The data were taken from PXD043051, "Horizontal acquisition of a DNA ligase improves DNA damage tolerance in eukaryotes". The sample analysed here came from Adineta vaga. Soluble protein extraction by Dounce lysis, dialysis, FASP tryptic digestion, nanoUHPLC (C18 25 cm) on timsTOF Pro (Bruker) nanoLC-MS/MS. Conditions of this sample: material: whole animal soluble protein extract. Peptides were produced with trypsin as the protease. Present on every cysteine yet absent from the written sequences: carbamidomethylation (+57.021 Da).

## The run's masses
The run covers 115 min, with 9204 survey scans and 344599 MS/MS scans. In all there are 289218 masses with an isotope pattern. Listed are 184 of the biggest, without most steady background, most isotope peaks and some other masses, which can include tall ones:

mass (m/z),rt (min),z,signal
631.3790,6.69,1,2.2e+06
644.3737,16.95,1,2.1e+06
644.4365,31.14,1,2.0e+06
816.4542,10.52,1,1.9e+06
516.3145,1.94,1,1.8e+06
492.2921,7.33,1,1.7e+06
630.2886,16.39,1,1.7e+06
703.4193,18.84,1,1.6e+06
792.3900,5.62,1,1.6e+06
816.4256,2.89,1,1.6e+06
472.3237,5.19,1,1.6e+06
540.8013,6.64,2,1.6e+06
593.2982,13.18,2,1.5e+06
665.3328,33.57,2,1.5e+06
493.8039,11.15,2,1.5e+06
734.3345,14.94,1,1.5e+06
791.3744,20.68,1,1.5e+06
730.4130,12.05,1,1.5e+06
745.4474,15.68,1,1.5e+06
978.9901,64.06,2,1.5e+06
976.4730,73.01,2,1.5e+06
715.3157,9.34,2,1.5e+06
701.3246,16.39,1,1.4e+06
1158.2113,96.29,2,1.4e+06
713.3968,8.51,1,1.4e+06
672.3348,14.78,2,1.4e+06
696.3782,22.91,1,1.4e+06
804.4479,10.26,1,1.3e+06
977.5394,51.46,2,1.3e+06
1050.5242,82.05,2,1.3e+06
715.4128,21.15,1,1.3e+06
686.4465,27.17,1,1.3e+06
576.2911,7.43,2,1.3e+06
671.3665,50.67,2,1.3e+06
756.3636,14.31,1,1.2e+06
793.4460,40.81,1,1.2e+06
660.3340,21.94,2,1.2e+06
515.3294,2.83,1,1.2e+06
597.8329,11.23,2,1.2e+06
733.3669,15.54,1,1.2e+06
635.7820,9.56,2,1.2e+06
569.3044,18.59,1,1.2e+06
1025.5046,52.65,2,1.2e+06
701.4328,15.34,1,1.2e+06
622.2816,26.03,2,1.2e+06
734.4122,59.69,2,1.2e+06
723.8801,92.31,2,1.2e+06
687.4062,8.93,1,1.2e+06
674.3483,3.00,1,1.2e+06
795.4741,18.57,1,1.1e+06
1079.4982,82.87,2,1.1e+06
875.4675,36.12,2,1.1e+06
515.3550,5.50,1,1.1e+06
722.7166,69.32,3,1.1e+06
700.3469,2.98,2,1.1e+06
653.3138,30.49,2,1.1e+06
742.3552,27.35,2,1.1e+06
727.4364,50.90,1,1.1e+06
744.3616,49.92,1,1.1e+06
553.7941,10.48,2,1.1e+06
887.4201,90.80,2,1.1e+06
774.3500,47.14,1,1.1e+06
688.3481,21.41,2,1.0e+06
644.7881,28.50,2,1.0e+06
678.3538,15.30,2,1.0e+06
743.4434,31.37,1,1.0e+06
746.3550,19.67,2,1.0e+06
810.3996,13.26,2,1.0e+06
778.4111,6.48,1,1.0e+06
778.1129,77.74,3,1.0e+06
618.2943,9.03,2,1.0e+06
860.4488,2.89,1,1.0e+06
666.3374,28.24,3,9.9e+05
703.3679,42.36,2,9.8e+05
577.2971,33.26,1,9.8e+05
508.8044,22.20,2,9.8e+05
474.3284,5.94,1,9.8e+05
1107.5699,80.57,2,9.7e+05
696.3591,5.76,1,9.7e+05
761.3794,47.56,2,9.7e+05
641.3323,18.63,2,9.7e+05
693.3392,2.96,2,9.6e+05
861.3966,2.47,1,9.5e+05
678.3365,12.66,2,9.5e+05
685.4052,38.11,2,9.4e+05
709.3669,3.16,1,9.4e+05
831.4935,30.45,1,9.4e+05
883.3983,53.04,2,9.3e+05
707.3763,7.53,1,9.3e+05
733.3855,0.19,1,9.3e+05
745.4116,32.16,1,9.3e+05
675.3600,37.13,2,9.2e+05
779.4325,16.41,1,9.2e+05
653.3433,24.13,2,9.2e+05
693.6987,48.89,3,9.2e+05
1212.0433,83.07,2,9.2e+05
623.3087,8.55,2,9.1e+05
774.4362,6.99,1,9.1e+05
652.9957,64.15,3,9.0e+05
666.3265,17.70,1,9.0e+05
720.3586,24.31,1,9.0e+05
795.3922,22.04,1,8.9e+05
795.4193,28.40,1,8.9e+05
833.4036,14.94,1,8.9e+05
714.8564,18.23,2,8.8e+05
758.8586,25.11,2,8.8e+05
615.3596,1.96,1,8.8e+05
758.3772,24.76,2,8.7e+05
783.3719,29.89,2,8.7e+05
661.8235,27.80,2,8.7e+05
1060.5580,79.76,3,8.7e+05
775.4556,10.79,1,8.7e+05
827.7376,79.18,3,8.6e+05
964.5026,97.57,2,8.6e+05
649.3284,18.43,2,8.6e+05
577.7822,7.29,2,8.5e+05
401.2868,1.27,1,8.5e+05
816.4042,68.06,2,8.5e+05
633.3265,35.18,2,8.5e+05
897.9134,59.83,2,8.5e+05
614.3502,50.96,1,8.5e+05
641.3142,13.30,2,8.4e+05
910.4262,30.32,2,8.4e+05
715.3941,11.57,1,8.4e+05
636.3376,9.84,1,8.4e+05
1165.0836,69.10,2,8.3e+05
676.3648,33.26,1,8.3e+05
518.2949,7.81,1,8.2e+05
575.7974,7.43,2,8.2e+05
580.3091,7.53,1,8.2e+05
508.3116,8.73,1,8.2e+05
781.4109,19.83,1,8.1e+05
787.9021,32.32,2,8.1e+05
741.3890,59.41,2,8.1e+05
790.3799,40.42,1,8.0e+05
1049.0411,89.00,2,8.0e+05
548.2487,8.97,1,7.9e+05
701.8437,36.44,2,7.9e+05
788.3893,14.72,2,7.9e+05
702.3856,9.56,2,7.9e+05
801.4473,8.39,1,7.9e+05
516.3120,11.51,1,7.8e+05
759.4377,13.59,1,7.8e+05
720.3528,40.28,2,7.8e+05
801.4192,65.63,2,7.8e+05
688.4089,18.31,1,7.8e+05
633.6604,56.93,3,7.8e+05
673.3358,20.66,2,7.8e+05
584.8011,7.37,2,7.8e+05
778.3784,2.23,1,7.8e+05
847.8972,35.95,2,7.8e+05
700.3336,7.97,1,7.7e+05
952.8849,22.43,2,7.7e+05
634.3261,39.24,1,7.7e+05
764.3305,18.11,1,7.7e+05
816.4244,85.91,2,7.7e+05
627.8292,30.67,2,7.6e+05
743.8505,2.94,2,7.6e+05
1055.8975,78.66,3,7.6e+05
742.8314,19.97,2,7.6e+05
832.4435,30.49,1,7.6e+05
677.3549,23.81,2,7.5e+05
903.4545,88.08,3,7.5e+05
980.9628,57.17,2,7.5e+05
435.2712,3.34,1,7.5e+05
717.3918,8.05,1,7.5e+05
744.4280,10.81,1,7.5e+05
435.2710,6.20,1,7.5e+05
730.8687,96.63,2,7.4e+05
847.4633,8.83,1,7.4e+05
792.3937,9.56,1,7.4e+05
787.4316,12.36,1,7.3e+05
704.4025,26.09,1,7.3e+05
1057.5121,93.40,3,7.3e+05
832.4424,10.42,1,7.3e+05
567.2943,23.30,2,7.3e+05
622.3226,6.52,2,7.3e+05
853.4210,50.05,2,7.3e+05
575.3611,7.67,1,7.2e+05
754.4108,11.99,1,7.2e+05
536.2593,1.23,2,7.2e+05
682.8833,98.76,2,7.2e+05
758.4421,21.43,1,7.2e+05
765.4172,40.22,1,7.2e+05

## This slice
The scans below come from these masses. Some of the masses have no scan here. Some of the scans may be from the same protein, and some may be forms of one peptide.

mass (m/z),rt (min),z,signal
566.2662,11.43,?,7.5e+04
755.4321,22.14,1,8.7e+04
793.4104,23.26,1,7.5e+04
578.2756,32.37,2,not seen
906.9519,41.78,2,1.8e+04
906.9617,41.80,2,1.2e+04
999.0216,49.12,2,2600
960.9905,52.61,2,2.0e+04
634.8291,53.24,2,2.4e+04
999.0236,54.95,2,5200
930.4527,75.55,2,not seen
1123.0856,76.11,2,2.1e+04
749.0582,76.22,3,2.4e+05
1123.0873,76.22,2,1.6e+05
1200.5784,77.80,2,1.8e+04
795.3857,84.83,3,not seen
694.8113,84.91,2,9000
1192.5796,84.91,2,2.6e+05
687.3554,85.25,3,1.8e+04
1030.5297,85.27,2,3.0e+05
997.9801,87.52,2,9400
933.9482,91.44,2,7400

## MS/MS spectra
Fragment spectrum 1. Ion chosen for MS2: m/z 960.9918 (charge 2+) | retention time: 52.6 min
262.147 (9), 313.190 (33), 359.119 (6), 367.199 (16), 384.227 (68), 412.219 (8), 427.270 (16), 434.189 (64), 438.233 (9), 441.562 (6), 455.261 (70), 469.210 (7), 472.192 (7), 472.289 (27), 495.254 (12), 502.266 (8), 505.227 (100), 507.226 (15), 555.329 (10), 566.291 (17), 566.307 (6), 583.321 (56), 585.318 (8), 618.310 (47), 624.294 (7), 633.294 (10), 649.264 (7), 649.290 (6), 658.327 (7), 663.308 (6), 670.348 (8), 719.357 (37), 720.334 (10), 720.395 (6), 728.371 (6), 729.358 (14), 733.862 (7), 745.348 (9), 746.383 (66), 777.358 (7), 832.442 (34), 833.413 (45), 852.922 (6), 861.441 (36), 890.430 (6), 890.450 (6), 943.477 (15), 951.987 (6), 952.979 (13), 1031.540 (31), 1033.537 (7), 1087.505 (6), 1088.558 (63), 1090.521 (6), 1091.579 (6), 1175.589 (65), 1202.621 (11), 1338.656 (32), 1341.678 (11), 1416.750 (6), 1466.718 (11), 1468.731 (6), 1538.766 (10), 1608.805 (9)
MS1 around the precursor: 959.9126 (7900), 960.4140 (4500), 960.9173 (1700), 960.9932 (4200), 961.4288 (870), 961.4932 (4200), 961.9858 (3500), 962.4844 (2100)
Ion assignments: 618.310 y6, 719.357 y7, 832.442 y8, 1031.540 y10, 1088.558 y11, 1175.589 y12, 1338.656 y13, 1466.718 y14, 733.862 y14(2+), 1608.805 y16, 861.441 y17(2+), 313.190 b3, 384.227 b4, 455.261 b5, 583.321 b6, 746.383 b7, 833.413 b8, 890.430 b9, 1202.621 b12, 852.922 y17-NH3(2+), 367.199 b4-NH3, 438.233 b5-NH3, 566.291 b6-NH3, 728.371 b7-H2O, 729.358 b7-NH3, 427.270 a5, 555.329 a6, 951.987 precursor-H2O(2+)
Peptide call: AQIAAQYSGAQLTVAGEDK
Probability: 99%

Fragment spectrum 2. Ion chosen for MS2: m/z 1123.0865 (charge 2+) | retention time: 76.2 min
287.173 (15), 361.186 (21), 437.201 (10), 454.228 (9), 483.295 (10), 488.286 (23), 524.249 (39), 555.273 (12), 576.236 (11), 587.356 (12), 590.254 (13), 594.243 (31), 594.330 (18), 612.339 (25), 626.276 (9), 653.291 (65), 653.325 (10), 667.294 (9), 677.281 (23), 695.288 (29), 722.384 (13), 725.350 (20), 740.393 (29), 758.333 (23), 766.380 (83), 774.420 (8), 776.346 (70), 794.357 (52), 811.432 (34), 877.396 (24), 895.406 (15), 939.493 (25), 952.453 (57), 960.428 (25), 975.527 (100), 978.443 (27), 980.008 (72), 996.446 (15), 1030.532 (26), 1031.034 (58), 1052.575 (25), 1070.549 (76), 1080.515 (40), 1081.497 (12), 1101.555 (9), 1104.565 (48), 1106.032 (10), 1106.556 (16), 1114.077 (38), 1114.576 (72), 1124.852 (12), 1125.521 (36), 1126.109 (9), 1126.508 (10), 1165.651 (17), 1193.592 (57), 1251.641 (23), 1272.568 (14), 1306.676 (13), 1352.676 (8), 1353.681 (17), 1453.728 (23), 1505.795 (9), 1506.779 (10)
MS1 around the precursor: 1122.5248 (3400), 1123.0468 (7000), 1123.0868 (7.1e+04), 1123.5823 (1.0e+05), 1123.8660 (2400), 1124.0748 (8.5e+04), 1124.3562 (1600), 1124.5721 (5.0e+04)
Ion assignments: nothing assigned
Peptide call: no confident match

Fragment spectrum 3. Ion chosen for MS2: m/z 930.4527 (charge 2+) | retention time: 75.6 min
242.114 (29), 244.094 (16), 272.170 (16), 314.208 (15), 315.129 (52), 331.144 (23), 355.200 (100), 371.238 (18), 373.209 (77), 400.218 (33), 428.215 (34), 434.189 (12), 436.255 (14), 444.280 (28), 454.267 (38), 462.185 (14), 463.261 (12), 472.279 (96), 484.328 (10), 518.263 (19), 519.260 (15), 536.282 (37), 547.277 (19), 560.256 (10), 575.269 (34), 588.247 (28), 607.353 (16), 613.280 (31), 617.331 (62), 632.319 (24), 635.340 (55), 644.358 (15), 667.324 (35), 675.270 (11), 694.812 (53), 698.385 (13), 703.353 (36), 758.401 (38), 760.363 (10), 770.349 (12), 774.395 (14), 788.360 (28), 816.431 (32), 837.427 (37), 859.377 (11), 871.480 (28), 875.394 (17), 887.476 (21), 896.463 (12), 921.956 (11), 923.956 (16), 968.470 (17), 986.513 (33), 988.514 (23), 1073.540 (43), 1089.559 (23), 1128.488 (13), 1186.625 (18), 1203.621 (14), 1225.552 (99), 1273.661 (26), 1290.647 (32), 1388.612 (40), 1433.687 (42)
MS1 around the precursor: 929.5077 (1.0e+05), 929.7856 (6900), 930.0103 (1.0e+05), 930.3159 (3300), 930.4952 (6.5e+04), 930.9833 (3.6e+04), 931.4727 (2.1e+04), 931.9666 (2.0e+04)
Ion assignments: 536.282 y4, 667.324 y5, 837.427 y7, 968.470 y8, 1225.552 y10, 613.280 y10(2+), 1388.612 y11, 694.812 y11(2+), 373.209 b4, 472.279 b5, 635.340 b6, 519.260 y4-NH3, 242.114 b3-H2O, 355.200 b4-H2O, 454.267 b5-H2O, 617.331 b6-H2O, 444.280 a5, 314.208 TLV internal, 462.185 CMGI internal
Peptide call: SATLVYPCMGIMQFNK
Probability: 99%

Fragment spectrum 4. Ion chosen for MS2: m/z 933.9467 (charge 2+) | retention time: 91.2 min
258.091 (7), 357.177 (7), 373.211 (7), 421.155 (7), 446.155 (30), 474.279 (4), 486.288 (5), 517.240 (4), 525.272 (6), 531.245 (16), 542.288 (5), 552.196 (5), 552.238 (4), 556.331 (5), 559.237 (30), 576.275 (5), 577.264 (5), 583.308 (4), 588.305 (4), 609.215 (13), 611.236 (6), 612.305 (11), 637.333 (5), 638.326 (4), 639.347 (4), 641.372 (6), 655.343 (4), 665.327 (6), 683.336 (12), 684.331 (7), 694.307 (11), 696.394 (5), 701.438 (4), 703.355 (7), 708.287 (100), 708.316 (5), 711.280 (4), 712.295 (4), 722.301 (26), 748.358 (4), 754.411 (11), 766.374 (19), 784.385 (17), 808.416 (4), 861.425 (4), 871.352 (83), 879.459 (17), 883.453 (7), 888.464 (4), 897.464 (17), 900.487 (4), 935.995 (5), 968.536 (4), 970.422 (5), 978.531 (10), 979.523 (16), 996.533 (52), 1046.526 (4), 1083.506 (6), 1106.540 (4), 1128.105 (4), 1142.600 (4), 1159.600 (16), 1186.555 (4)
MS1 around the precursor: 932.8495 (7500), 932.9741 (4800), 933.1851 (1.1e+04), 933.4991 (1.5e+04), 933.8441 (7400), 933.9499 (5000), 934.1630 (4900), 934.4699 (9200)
Ion assignments: 611.236 y5, 708.287 y6, 871.352 y7, 970.422 y8, 1083.506 y9, 357.177 b3, 525.272 b5, 612.305 b6, 683.336 b7, 784.385 b8, 897.464 b9, 996.533 b10, 1159.600 b11, 665.327 b7-H2O, 766.374 b8-H2O, 879.459 b9-H2O, 978.531 b10-H2O, 655.343 a7, 968.536 a10, 258.091 PC internal, 373.211 SATL internal, 421.155 YPC internal, 446.155 PCMG internal, 552.196 YPCM internal, 559.237 PCMGI internal
Peptide call: EINPASATLVYPCMGIM
Probability: 99%

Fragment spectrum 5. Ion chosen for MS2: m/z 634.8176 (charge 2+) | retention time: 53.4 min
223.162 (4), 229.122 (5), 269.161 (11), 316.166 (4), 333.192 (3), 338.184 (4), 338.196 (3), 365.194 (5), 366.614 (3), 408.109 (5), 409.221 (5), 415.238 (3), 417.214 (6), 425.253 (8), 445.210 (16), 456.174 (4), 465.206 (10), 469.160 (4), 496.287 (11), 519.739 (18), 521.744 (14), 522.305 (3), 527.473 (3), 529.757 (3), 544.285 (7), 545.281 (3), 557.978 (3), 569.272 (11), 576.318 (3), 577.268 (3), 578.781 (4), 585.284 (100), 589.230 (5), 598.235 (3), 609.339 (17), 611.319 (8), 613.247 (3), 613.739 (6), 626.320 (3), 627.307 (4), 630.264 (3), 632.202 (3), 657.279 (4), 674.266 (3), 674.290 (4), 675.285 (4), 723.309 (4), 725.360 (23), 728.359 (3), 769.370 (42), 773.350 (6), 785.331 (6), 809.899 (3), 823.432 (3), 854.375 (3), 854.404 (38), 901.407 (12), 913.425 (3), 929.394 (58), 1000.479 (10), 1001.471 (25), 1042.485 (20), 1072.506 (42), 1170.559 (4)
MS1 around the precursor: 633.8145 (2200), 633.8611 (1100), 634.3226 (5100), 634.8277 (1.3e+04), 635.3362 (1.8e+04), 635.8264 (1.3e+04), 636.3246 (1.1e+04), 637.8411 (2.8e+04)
Ion assignments: 269.161 y2, 425.253 y4, 496.287 y5, 611.319 y6, 725.360 y7, 854.404 y8, 1001.471 y9, 1072.506 y10, 585.284 y11(2+), 415.238 b4, 544.285 b5, 773.350 b7, 901.407 b9, 1000.479 b10, 569.272 b11(2+), 316.166 PAF internal, 365.194 AGVH internal, 445.210 PAFE internal
Peptide call: VPAFENDAGVHL
Probability: 99%

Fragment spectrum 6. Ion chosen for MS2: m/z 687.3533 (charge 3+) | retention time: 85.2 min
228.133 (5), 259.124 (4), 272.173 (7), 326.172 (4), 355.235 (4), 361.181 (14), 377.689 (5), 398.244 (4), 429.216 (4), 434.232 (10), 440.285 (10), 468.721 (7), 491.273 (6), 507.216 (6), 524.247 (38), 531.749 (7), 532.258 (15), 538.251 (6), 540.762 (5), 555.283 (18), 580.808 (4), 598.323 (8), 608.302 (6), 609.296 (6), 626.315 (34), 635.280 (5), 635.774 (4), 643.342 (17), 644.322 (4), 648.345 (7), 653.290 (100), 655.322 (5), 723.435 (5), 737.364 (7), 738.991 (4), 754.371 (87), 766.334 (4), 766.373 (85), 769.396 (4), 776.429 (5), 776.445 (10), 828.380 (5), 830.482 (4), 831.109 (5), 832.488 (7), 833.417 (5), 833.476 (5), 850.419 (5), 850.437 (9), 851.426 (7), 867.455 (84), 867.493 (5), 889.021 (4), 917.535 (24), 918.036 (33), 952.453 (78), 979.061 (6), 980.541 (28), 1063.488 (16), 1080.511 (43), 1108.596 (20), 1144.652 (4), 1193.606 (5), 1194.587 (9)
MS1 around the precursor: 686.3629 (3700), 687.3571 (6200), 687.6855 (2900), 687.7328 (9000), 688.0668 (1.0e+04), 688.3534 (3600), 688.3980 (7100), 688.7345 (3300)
Ion assignments: nothing assigned
Peptide call: no peptide assigned

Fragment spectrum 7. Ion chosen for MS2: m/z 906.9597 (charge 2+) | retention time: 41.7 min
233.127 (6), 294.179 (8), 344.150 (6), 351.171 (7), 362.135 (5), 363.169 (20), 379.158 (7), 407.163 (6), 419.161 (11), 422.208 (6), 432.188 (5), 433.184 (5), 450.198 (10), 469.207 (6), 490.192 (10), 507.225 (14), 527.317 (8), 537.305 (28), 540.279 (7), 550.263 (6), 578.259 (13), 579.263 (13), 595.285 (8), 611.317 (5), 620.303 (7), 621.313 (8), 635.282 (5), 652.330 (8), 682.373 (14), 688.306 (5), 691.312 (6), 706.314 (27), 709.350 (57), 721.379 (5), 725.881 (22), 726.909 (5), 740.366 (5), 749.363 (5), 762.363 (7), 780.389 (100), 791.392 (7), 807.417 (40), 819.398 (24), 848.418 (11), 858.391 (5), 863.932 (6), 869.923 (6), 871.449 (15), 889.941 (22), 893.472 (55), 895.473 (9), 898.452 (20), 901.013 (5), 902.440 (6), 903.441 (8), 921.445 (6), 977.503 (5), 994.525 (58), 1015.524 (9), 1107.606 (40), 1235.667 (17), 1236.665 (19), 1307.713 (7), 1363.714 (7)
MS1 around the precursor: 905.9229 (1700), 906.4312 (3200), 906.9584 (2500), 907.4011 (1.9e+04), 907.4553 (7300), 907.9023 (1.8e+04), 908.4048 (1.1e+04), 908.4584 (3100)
Ion assignments: 294.179 y2, 537.305 y4, 893.472 y8, 994.525 y9, 1107.606 y10, 1235.667 y11, 1363.714 y13, 682.373 y13(2+), 725.881 y14(2+), 807.417 y15(2+), 871.449 y16(2+), 363.169 b3, 450.198 b4, 507.225 b5, 578.259 b6, 706.314 b7, 819.398 b8, 977.503 y9-NH3, 432.188 b4-H2O, 490.192 b5-NH3, 688.306 b7-H2O, 902.440 b9-H2O, 550.263 a6, 898.452 precursor-NH3(2+), 1236.665 y11 13C
Peptide call: AQYSGAQLTVAGEDKFK
Probability: 99%

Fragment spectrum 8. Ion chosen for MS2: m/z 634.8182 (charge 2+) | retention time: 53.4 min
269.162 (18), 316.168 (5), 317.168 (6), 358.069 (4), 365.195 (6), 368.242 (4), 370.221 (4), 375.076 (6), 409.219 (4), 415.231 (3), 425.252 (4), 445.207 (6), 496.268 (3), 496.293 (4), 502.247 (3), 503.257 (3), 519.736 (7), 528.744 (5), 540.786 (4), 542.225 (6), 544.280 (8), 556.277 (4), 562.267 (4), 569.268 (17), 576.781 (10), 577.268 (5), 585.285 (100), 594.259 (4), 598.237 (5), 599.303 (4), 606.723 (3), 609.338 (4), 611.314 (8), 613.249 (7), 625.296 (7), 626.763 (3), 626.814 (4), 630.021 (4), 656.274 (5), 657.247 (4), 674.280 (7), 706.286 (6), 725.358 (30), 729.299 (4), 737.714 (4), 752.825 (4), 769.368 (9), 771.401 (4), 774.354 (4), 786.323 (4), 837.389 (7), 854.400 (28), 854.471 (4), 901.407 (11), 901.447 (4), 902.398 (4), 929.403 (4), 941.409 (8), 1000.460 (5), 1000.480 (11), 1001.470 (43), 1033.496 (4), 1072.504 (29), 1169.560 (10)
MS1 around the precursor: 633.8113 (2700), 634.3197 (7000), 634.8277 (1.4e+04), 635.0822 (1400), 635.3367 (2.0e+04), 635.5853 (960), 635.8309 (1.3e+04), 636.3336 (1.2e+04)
The same precursor as scan 5 and at about the same time. The peaks in common include that scan's y4, y5, y6, y7, y8, y9, y10 and y11(2+).
Ion assignments: 269.162 y2, 425.252 y4, 496.293 y5, 611.314 y6, 725.358 y7, 854.400 y8, 1001.470 y9, 1072.504 y10, 1169.560 y11, 585.285 y11(2+), 415.231 b4, 544.280 b5, 901.407 b9, 1000.480 b10, 569.268 b11(2+), 837.389 y8-NH3, 576.781 y11-NH3(2+), 316.168 PAF internal, 365.195 AGVH internal, 445.207 PAFE internal, 674.280 PAFEND internal
Peptide call: VPAFENDAGVHL
Probability: 99%

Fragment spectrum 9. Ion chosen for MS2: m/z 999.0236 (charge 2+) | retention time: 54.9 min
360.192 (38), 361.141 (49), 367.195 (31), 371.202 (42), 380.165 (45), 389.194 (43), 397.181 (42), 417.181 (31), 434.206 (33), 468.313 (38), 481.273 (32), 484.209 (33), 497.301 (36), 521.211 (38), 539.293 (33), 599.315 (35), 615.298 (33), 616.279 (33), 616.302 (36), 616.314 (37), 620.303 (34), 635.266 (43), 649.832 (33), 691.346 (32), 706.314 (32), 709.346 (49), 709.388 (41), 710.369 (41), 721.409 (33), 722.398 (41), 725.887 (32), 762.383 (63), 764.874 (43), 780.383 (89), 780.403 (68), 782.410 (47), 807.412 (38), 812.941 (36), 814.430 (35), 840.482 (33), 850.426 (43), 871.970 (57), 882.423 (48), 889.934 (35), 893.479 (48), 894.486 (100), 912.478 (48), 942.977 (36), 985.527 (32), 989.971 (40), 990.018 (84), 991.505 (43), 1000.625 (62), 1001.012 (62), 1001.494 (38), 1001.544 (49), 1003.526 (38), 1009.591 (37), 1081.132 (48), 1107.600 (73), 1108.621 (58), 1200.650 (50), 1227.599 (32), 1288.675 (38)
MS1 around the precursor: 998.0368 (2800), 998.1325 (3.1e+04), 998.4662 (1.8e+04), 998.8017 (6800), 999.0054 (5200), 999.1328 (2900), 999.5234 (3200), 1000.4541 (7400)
Against scan 7, the neutral mass is about 184.13 Da heavier. The peaks in common include scan 7's y8, y14(2+) and y15(2+). Moved by the same mass: that scan's b5 to 691.346 (b7 here), b6 to 762.383 (b8 here), b8 to 1003.526 (b10 here).
Ion assignments: 893.479 y8, 725.887 y14(2+), 807.412 y15(2+), 691.346 b7, 762.383 b8, 1003.526 b10, 616.314 b6-H2O, 990.018 precursor-H2O(2+)
Peptide call: IAAQYSGAQLTVAGEDKFK
Probability: 80%

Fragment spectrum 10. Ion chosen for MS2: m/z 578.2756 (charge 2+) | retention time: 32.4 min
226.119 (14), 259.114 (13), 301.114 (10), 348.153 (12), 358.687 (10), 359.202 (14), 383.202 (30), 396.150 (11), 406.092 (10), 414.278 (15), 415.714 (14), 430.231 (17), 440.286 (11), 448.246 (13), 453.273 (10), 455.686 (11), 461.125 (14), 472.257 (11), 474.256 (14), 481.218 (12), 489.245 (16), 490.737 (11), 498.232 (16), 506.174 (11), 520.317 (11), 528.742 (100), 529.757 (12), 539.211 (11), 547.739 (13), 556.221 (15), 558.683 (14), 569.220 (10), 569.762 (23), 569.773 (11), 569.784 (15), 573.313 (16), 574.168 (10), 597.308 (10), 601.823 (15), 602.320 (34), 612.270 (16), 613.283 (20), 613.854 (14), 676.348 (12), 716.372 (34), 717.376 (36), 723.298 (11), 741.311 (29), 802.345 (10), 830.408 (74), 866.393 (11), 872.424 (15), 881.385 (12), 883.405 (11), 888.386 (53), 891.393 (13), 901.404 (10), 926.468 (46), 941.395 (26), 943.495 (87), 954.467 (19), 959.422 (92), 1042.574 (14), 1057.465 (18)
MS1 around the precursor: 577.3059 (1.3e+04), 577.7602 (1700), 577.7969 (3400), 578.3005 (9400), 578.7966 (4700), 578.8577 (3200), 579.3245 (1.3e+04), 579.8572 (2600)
Relative to scan 5, this peptide measures about 113.08 Da lighter. Recurring here: scan 5's b9. Moved by the same mass: scan 5's y5 to 383.202 (y4 here), y6 to 498.232 (y5 here), y7 to 612.270 (y6 here), y8 to 741.311 (y7 here), y9 to 888.386 (y8 here).
Ion assignments: 383.202 y4, 498.232 y5, 612.270 y6, 741.311 y7, 888.386 y8, 959.422 y9, 528.742 y10(2+), 901.404 b9, 723.298 y7-H2O, 883.405 b9-H2O, 569.762 precursor-NH3(2+), 301.114 NDA internal, 348.153 AFE internal
Peptide call: VPAFENDAGVH
Probability: 99%

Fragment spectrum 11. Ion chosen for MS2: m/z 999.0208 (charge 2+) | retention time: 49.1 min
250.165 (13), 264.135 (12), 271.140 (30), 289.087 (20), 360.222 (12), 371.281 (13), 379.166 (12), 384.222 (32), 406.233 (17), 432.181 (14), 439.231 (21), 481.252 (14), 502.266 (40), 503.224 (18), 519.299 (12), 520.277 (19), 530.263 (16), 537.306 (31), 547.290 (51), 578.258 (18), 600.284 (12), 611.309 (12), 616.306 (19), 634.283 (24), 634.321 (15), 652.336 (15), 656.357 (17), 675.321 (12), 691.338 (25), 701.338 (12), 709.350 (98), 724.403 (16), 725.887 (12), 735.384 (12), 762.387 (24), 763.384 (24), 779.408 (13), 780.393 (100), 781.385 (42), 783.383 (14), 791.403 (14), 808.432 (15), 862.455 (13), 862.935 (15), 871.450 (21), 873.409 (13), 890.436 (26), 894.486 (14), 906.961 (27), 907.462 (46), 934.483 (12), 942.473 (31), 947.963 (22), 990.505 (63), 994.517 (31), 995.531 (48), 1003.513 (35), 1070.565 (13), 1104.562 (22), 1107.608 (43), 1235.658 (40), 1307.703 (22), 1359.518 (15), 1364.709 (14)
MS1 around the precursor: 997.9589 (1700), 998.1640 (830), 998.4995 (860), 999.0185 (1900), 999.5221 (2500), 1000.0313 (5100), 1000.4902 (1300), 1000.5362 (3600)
Compared with scan 7, this peptide measures about 184.12 Da heavier. Shared peaks include scan 7's y4, y9, y10, y11, y14(2+) and y16(2+). Moved by the same mass: scan 7's b3 to 547.290 (b5 here), b4 to 634.321 (b6 here), b5 to 691.338 (b7 here), b6 to 762.387 (b8 here), b7 to 890.436 (b9 here).
Ion assignments: 537.306 y4, 994.517 y9, 1107.608 y10, 1235.658 y11, 725.887 y14(2+), 871.450 y16(2+), 906.961 y17(2+), 942.473 y18(2+), 384.222 b4, 547.290 b5, 634.321 b6, 691.338 b7, 762.387 b8, 890.436 b9, 1003.513 b10, 1104.562 b11, 519.299 y4-H2O, 520.277 y4-NH3, 862.935 y16-NH3(2+), 530.263 b5-NH3, 616.306 b6-H2O, 873.409 b9-NH3, 990.505 precursor-NH3(2+), 271.140 AAQ internal, 907.462 y17(2+) 13C
Peptide call: IAAQYSGAQLTVAGEDKFK
Probability: 99%

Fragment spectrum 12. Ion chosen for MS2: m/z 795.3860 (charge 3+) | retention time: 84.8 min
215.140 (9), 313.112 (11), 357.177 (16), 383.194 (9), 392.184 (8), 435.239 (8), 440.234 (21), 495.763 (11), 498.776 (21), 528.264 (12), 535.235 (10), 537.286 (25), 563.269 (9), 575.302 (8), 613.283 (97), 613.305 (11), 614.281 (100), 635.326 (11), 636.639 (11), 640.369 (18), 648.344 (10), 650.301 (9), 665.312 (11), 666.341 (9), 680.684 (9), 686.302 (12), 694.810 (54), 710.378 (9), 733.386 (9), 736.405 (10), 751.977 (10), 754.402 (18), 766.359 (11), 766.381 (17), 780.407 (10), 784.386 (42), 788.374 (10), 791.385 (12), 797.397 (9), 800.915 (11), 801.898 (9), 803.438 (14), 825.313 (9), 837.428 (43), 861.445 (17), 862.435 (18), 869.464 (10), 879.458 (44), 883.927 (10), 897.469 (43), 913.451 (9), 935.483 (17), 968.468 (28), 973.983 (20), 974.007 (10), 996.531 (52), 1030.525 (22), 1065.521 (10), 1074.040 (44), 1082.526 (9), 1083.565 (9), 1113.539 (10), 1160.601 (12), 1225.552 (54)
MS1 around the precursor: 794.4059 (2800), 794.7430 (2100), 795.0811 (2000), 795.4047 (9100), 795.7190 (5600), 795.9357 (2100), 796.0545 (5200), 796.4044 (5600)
Against scan 4, this peptide measures about 517.26 Da heavier. Recurring here: scan 4's b3, b8, b9 and b10. Shifted by that mass: that scan's y6 to 1225.552 (y10 here).
Ion assignments: 780.407 y6, 837.428 y7, 968.468 y8, 1225.552 y10, 613.283 y10(2+), 694.810 y11(2+), 357.177 b3, 784.386 b8, 897.469 b9, 996.531 b10, 650.301 y5-NH3, 686.302 y11-NH3(2+), 766.381 b8-H2O, 879.458 b9-H2O, 215.140 a2
Peptide call: EINPASATLVYPCMGIMQFNK
Probability: 90%

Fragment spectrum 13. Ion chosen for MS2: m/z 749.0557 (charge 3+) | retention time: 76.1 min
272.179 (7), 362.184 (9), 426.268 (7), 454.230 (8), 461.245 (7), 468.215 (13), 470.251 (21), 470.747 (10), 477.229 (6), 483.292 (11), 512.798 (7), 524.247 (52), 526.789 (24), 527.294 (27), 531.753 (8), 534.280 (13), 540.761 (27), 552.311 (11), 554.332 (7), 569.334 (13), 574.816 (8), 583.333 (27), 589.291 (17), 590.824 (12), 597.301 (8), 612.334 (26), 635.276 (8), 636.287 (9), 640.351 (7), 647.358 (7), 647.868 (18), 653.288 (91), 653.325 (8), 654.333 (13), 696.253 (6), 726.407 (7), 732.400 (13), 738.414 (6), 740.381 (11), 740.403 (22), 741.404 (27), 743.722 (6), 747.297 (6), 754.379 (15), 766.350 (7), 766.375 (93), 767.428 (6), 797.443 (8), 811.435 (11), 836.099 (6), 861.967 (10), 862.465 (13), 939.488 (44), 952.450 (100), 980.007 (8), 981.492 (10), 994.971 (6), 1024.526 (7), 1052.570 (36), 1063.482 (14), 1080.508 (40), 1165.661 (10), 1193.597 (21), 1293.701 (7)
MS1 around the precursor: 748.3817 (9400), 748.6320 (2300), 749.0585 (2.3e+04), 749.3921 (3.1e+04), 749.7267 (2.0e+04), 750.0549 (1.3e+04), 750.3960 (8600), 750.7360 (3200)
Ion assignments: nothing assigned
Peptide call: unassigned

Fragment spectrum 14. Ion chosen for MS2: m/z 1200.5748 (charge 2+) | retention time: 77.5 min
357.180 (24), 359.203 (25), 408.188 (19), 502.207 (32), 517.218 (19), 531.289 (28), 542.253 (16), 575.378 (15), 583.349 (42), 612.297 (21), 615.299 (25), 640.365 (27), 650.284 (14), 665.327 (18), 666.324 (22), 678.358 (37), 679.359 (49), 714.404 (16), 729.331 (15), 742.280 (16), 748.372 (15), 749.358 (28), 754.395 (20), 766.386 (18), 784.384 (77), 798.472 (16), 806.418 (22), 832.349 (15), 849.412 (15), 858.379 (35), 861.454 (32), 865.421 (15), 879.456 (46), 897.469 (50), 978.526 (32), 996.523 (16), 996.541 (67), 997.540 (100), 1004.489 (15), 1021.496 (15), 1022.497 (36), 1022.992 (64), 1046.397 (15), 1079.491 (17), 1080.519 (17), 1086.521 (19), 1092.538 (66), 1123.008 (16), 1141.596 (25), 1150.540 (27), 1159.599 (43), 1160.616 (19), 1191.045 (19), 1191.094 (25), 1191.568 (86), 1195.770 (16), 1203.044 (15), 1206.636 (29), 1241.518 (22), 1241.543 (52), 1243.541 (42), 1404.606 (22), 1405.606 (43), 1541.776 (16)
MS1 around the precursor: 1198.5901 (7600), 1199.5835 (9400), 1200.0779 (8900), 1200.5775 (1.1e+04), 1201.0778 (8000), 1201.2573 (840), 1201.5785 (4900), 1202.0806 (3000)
Compared with scan 12, this peptide measures about 16.00 Da heavier. The peaks in common include that scan's b3, b8, b9 and b10. Shifted by that mass: that scan's y10 to 1241.543.
Ion assignments: 1241.543 y10, 1404.606 y11, 1022.497 y18(2+), 1079.491 y19(2+), 357.180 b3, 612.297 b6, 784.384 b8, 897.469 b9, 996.541 b10, 1159.599 b11, 665.327 b7-H2O, 766.386 b8-H2O, 879.456 b9-H2O, 978.526 b10-H2O, 1141.596 b11-H2O, 1191.568 precursor-H2O(2+), 1022.992 y18(2+) 13C
Peptide call: EINPASATLVYPCMGIM(ox)QFNK
Probability: 60%
Alternative assignments: EINPASATLVYPCM(ox)GIMQFNK (30%)
The doubt is over which residue is modified.
Likely interfering peptide: VQNCLNEFTSLANTQFIENR/2 at m/z 1199.58, with 502.207 b4, 531.289 y4, 678.358 y5, 729.331 b6, 806.418 y6, 858.379 b7, 1092.538 y9

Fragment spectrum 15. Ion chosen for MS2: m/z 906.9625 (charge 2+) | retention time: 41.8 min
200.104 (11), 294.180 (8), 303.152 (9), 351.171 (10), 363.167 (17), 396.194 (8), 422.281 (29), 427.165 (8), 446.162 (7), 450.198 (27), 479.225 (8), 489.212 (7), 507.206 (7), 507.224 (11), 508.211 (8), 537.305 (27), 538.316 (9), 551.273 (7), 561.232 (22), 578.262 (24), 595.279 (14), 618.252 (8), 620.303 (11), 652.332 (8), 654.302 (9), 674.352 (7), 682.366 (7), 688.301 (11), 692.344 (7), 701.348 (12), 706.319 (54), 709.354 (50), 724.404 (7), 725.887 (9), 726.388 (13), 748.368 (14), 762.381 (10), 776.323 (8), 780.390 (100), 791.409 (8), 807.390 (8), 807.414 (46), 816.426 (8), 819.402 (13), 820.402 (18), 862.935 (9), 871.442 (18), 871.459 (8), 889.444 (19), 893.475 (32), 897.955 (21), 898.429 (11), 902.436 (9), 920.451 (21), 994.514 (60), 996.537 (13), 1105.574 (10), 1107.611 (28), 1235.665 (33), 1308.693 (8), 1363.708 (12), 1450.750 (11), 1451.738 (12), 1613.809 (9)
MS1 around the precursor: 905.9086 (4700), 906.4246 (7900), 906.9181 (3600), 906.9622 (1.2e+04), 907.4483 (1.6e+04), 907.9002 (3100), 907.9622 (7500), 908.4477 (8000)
The same precursor as scan 7 and at about the same time. The peaks in common include scan 7's y9, y10, y11, y13, y13(2+), y14(2+), y15(2+) and y16(2+).
Ion assignments: 294.180 y2, 422.281 y3, 537.305 y4, 893.475 y8, 994.514 y9, 1107.611 y10, 1235.665 y11, 1363.708 y13, 682.366 y13(2+), 1450.750 y14, 725.887 y14(2+), 1613.809 y15, 807.414 y15(2+), 871.442 y16(2+), 200.104 b2, 363.167 b3, 450.198 b4, 507.224 b5, 578.262 b6, 706.319 b7, 819.402 b8, 920.451 b9, 862.935 y16-NH3(2+), 489.212 b5-H2O, 561.232 b6-NH3, 688.301 b7-H2O, 902.436 b9-H2O, 479.225 a5, 791.409 a8, 897.955 precursor-H2O(2+), 726.388 y14(2+) 13C
Peptide call: AQYSGAQLTVAGEDKFK
Probability: 99%

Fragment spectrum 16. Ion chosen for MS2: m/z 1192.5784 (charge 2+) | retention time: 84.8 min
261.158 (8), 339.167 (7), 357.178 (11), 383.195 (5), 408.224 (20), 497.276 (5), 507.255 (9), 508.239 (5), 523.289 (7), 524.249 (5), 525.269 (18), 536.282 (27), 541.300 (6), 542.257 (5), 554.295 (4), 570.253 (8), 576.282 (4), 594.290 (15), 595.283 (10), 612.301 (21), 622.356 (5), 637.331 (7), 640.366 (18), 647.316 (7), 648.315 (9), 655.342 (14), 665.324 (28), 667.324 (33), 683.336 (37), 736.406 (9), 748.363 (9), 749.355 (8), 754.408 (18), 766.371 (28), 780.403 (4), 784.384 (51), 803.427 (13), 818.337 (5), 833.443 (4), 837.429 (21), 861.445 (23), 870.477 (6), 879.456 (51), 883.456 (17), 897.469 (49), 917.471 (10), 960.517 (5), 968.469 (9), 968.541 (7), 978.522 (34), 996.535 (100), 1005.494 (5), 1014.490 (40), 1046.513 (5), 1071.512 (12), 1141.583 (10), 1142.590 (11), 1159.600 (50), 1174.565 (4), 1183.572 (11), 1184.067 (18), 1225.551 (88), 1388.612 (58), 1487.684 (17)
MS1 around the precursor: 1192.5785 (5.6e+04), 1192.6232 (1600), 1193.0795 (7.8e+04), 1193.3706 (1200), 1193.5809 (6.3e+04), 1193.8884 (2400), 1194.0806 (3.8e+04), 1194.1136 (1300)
The same neutral mass as scan 12, in a different charge state and at about the same time. Shared peaks include that scan's b3, b8, b9, b10, y6, y7, y8 and y10.
Ion assignments: 261.158 y2, 408.224 y3, 536.282 y4, 667.324 y5, 780.403 y6, 837.429 y7, 968.469 y8, 1225.551 y10, 1388.612 y11, 1487.684 y12, 1014.490 y18(2+), 1071.512 y19(2+), 357.178 b3, 525.269 b5, 612.301 b6, 683.336 b7, 784.384 b8, 897.469 b9, 996.535 b10, 1159.600 b11, 1005.494 y18-H2O(2+), 339.167 b3-H2O, 507.255 b5-H2O, 508.239 b5-NH3, 594.290 b6-H2O, 665.324 b7-H2O, 766.371 b8-H2O, 879.456 b9-H2O, 978.522 b10-H2O, 1141.583 b11-H2O, 497.276 a5, 655.342 a7, 968.541 a10, 1183.572 precursor-H2O(2+), 1184.067 precursor-NH3(2+), 541.300 PASATL internal, 1142.590 b11-H2O 13C
Peptide call: EINPASATLVYPCMGIMQFNK
Probability: 99%

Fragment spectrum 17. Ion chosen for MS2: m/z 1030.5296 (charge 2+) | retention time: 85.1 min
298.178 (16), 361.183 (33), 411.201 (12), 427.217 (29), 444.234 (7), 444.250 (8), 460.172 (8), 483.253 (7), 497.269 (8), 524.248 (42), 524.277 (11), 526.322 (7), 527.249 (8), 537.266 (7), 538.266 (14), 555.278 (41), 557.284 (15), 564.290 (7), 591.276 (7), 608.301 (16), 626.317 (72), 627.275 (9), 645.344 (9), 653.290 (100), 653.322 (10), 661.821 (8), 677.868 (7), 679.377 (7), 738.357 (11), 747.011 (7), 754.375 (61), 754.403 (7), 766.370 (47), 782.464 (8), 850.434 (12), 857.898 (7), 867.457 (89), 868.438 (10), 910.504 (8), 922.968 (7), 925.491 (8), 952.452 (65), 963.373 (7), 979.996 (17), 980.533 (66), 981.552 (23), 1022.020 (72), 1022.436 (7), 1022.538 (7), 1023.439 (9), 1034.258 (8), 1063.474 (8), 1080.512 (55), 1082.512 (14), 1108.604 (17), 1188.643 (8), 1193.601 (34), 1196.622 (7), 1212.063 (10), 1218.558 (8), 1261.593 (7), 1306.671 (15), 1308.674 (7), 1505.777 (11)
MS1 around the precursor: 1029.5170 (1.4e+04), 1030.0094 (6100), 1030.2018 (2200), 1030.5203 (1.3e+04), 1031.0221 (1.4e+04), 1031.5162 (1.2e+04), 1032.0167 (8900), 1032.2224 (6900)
Ion assignments: nothing assigned
Peptide call: none found

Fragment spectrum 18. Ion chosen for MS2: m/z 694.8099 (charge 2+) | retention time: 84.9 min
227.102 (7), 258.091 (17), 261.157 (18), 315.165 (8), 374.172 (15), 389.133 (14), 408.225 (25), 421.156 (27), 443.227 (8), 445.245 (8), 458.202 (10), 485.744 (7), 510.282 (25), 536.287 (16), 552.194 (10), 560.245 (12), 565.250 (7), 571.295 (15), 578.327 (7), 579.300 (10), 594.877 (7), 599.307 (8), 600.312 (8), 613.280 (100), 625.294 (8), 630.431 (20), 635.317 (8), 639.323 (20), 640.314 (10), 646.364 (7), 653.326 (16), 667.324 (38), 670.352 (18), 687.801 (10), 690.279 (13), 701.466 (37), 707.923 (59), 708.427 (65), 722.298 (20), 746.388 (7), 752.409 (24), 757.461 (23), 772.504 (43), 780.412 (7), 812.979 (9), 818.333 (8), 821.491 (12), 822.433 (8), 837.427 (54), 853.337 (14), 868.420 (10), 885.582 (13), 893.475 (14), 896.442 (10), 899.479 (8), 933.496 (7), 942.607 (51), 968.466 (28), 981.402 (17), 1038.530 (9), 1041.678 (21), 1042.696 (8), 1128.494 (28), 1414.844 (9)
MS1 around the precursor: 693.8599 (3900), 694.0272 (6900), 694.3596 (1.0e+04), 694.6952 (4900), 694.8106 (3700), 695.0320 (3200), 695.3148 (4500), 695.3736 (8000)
Against scan 3, this peptide measures about 471.29 Da lighter. The peaks in common include that scan's y4, y5, y7, y8 and y10(2+).
Ion assignments: 261.157 y2, 408.225 y3, 536.287 y4, 667.324 y5, 780.412 y6, 837.427 y7, 968.466 y8, 1128.494 y9, 613.280 y10(2+), 421.156 b3, 552.194 b4, 722.298 b6, 853.337 b7, 981.402 b8, 389.133 PCM internal, 690.279 PCMGIM internal
Peptide call: YPCMGIMQFNK
Probability: 99%

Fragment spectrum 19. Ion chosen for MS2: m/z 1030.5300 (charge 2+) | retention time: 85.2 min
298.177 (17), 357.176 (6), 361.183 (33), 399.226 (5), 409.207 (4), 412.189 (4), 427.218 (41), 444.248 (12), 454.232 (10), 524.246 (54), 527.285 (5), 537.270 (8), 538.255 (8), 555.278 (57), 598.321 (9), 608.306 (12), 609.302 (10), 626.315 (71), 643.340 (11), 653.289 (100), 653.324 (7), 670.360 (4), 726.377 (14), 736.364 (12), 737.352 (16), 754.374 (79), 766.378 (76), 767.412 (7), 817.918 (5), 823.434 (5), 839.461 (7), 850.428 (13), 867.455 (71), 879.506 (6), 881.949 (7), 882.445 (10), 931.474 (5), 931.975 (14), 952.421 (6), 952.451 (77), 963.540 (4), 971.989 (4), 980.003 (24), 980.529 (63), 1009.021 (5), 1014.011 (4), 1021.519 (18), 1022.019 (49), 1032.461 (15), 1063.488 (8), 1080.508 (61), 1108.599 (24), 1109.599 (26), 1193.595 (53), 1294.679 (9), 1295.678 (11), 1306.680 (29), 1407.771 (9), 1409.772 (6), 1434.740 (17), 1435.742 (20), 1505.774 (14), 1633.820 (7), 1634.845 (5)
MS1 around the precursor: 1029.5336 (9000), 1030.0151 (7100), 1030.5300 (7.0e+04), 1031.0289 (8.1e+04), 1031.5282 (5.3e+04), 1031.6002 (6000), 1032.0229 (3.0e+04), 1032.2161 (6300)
Ion assignments: nothing assigned
Peptide call: unknown

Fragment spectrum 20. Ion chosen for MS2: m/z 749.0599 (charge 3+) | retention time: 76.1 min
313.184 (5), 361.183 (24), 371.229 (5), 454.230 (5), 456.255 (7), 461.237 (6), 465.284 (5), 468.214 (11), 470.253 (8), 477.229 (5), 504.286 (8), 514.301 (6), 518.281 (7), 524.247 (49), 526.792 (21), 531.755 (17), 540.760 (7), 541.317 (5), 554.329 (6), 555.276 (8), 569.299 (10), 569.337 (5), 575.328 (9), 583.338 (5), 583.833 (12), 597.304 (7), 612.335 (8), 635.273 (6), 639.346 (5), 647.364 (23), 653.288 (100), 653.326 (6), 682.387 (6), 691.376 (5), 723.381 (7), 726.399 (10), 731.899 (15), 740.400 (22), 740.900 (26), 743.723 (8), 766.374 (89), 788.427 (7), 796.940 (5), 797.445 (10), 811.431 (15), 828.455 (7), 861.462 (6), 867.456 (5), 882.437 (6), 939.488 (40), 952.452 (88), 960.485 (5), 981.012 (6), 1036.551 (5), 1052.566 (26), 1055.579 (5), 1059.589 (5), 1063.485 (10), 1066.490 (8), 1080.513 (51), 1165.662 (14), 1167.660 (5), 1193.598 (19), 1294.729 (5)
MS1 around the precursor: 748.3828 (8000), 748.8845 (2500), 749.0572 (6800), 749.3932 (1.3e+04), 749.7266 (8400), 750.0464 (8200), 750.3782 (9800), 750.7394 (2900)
Ion assignments: nothing assigned
Peptide call: unknown

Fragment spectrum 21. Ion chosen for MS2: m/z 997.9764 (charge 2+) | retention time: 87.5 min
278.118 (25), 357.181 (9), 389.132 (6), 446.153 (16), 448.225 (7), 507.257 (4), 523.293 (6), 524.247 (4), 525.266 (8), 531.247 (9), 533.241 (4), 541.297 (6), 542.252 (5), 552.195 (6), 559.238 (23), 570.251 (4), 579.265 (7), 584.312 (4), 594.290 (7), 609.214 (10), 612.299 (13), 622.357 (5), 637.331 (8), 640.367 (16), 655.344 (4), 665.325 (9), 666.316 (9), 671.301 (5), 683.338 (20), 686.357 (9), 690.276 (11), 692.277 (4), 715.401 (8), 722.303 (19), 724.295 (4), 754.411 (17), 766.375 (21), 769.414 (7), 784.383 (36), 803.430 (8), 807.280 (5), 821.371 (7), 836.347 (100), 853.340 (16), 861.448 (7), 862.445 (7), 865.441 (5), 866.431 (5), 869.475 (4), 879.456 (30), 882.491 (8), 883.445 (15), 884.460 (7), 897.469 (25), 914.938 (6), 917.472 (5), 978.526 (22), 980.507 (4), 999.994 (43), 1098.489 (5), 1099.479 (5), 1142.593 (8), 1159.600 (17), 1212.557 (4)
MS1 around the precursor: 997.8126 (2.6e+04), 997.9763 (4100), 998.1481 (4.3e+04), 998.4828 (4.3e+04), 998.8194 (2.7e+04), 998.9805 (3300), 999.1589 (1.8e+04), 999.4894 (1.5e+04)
Compared with scan 4, the neutral mass is about 128.06 Da heavier. Shared peaks include that scan's b3, b5, b6, b7, b8, b9 and b11. Moved by the same mass: that scan's y6 to 836.347 (y7 here), y8 to 1098.489 (y9 here).
Ion assignments: 278.118 y2, 448.225 y4, 579.265 y5, 836.347 y7, 1098.489 y9, 357.181 b3, 525.266 b5, 612.299 b6, 683.338 b7, 784.383 b8, 897.469 b9, 1159.600 b11, 507.257 b5-H2O, 594.290 b6-H2O, 665.325 b7-H2O, 666.316 b7-NH3, 766.375 b8-H2O, 879.456 b9-H2O, 978.526 b10-H2O, 655.344 a7, 869.475 a9, 389.132 PCM internal, 446.153 PCMG internal, 541.297 PASATL internal, 552.195 YPCM internal, 559.238 PCMGI internal, 690.276 PCMGIM internal
Peptide call: EINPASATLVYPCMGIMQ
Probability: 99%

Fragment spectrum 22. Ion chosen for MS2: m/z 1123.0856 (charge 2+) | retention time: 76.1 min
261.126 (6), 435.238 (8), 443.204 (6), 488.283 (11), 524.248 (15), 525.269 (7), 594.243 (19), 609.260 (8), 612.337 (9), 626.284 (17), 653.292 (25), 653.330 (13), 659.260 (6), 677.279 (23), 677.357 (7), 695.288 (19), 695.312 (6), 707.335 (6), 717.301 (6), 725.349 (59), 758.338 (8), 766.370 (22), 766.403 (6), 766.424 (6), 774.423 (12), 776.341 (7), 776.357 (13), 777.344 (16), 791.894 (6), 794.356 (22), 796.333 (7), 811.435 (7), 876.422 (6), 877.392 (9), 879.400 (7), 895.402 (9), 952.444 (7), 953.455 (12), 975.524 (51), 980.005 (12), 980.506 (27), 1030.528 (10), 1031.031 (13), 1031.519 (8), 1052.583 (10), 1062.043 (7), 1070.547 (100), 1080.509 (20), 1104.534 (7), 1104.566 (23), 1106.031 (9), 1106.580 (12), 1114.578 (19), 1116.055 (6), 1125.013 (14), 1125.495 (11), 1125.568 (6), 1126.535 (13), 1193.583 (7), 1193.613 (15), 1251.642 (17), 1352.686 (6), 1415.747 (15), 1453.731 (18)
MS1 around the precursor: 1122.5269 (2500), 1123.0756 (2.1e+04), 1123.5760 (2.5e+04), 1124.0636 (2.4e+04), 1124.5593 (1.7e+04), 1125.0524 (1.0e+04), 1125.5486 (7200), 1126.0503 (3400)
Ion assignments: nothing assigned
Peptide call: no reliable match

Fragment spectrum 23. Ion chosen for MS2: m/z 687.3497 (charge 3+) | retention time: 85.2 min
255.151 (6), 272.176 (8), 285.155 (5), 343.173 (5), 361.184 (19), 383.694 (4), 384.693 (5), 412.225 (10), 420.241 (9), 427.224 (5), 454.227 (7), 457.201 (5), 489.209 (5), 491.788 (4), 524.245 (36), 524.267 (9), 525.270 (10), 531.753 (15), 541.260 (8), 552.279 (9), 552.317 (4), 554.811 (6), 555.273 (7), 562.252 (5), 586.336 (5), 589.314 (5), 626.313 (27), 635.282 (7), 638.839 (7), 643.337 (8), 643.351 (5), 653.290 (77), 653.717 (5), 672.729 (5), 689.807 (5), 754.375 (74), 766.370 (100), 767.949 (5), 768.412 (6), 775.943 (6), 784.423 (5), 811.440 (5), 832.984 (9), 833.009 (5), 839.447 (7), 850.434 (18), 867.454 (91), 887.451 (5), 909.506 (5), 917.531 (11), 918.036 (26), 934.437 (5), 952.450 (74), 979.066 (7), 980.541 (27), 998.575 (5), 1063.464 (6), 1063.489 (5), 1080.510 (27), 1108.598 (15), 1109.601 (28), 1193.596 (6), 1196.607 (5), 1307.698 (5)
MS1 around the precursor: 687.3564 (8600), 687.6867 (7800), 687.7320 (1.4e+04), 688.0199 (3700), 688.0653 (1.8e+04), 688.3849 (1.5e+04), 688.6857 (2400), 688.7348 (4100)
Ion assignments: nothing assigned
Peptide call: not identified

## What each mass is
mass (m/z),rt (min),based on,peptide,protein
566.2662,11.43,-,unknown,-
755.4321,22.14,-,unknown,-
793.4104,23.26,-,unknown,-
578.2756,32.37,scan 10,VPAFENDAGVH,Elongation factor 1-gamma (A0A819GHZ3)
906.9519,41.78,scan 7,AQYSGAQLTVAGEDKFK,Elongation factor 1-gamma (A0A819GHZ3)
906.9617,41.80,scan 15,AQYSGAQLTVAGEDKFK,Elongation factor 1-gamma (A0A819GHZ3)
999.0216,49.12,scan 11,IAAQYSGAQLTVAGEDKFK,Elongation factor 1-gamma (A0A819GHZ3)
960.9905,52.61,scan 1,AQIAAQYSGAQLTVAGEDK,Elongation factor 1-gamma (A0A819GHZ3)
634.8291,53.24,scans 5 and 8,VPAFENDAGVHL,Elongation factor 1-gamma (A0A819GHZ3)
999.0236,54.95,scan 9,IAAQYSGAQLTVAGEDKFK (uncertain),"Elongation factor 1-gamma (A0A819GHZ3), if the peptide is right"
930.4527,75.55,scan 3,SATLVYPCMGIMQFNK,Elongation factor 1-gamma (A0A819GHZ3)
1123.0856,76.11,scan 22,unknown,-
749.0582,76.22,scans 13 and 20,unknown,-
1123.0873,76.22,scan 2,unknown,-
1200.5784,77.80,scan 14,EINPASATLVYPCMGIM(ox)QFNK (site uncertain),Elongation factor 1-gamma (A0A819GHZ3)
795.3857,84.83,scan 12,EINPASATLVYPCMGIMQFNK,Elongation factor 1-gamma (A0A819GHZ3)
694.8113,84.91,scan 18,YPCMGIMQFNK,Elongation factor 1-gamma (A0A819GHZ3)
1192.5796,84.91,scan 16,EINPASATLVYPCMGIMQFNK,Elongation factor 1-gamma (A0A819GHZ3)
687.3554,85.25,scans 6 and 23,unknown,-
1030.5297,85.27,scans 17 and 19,unknown,-
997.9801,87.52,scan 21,EINPASATLVYPCMGIMQ,Elongation factor 1-gamma (A0A819GHZ3)
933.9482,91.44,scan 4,EINPASATLVYPCMGIM,Elongation factor 1-gamma (A0A819GHZ3)

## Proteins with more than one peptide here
- Scans 1, 3, 4, 5, 7, 8, 10, 11, 12, 14, 15, 16, 18 and 21: 10 peptides of Elongation factor 1-gamma (KXQ929_LOCUS21860, A0A819GHZ3, Adineta steineri). These scans cover residues 22-42, 61-72 and 108-128 of its 624 residues. Scan 9 may belong here too.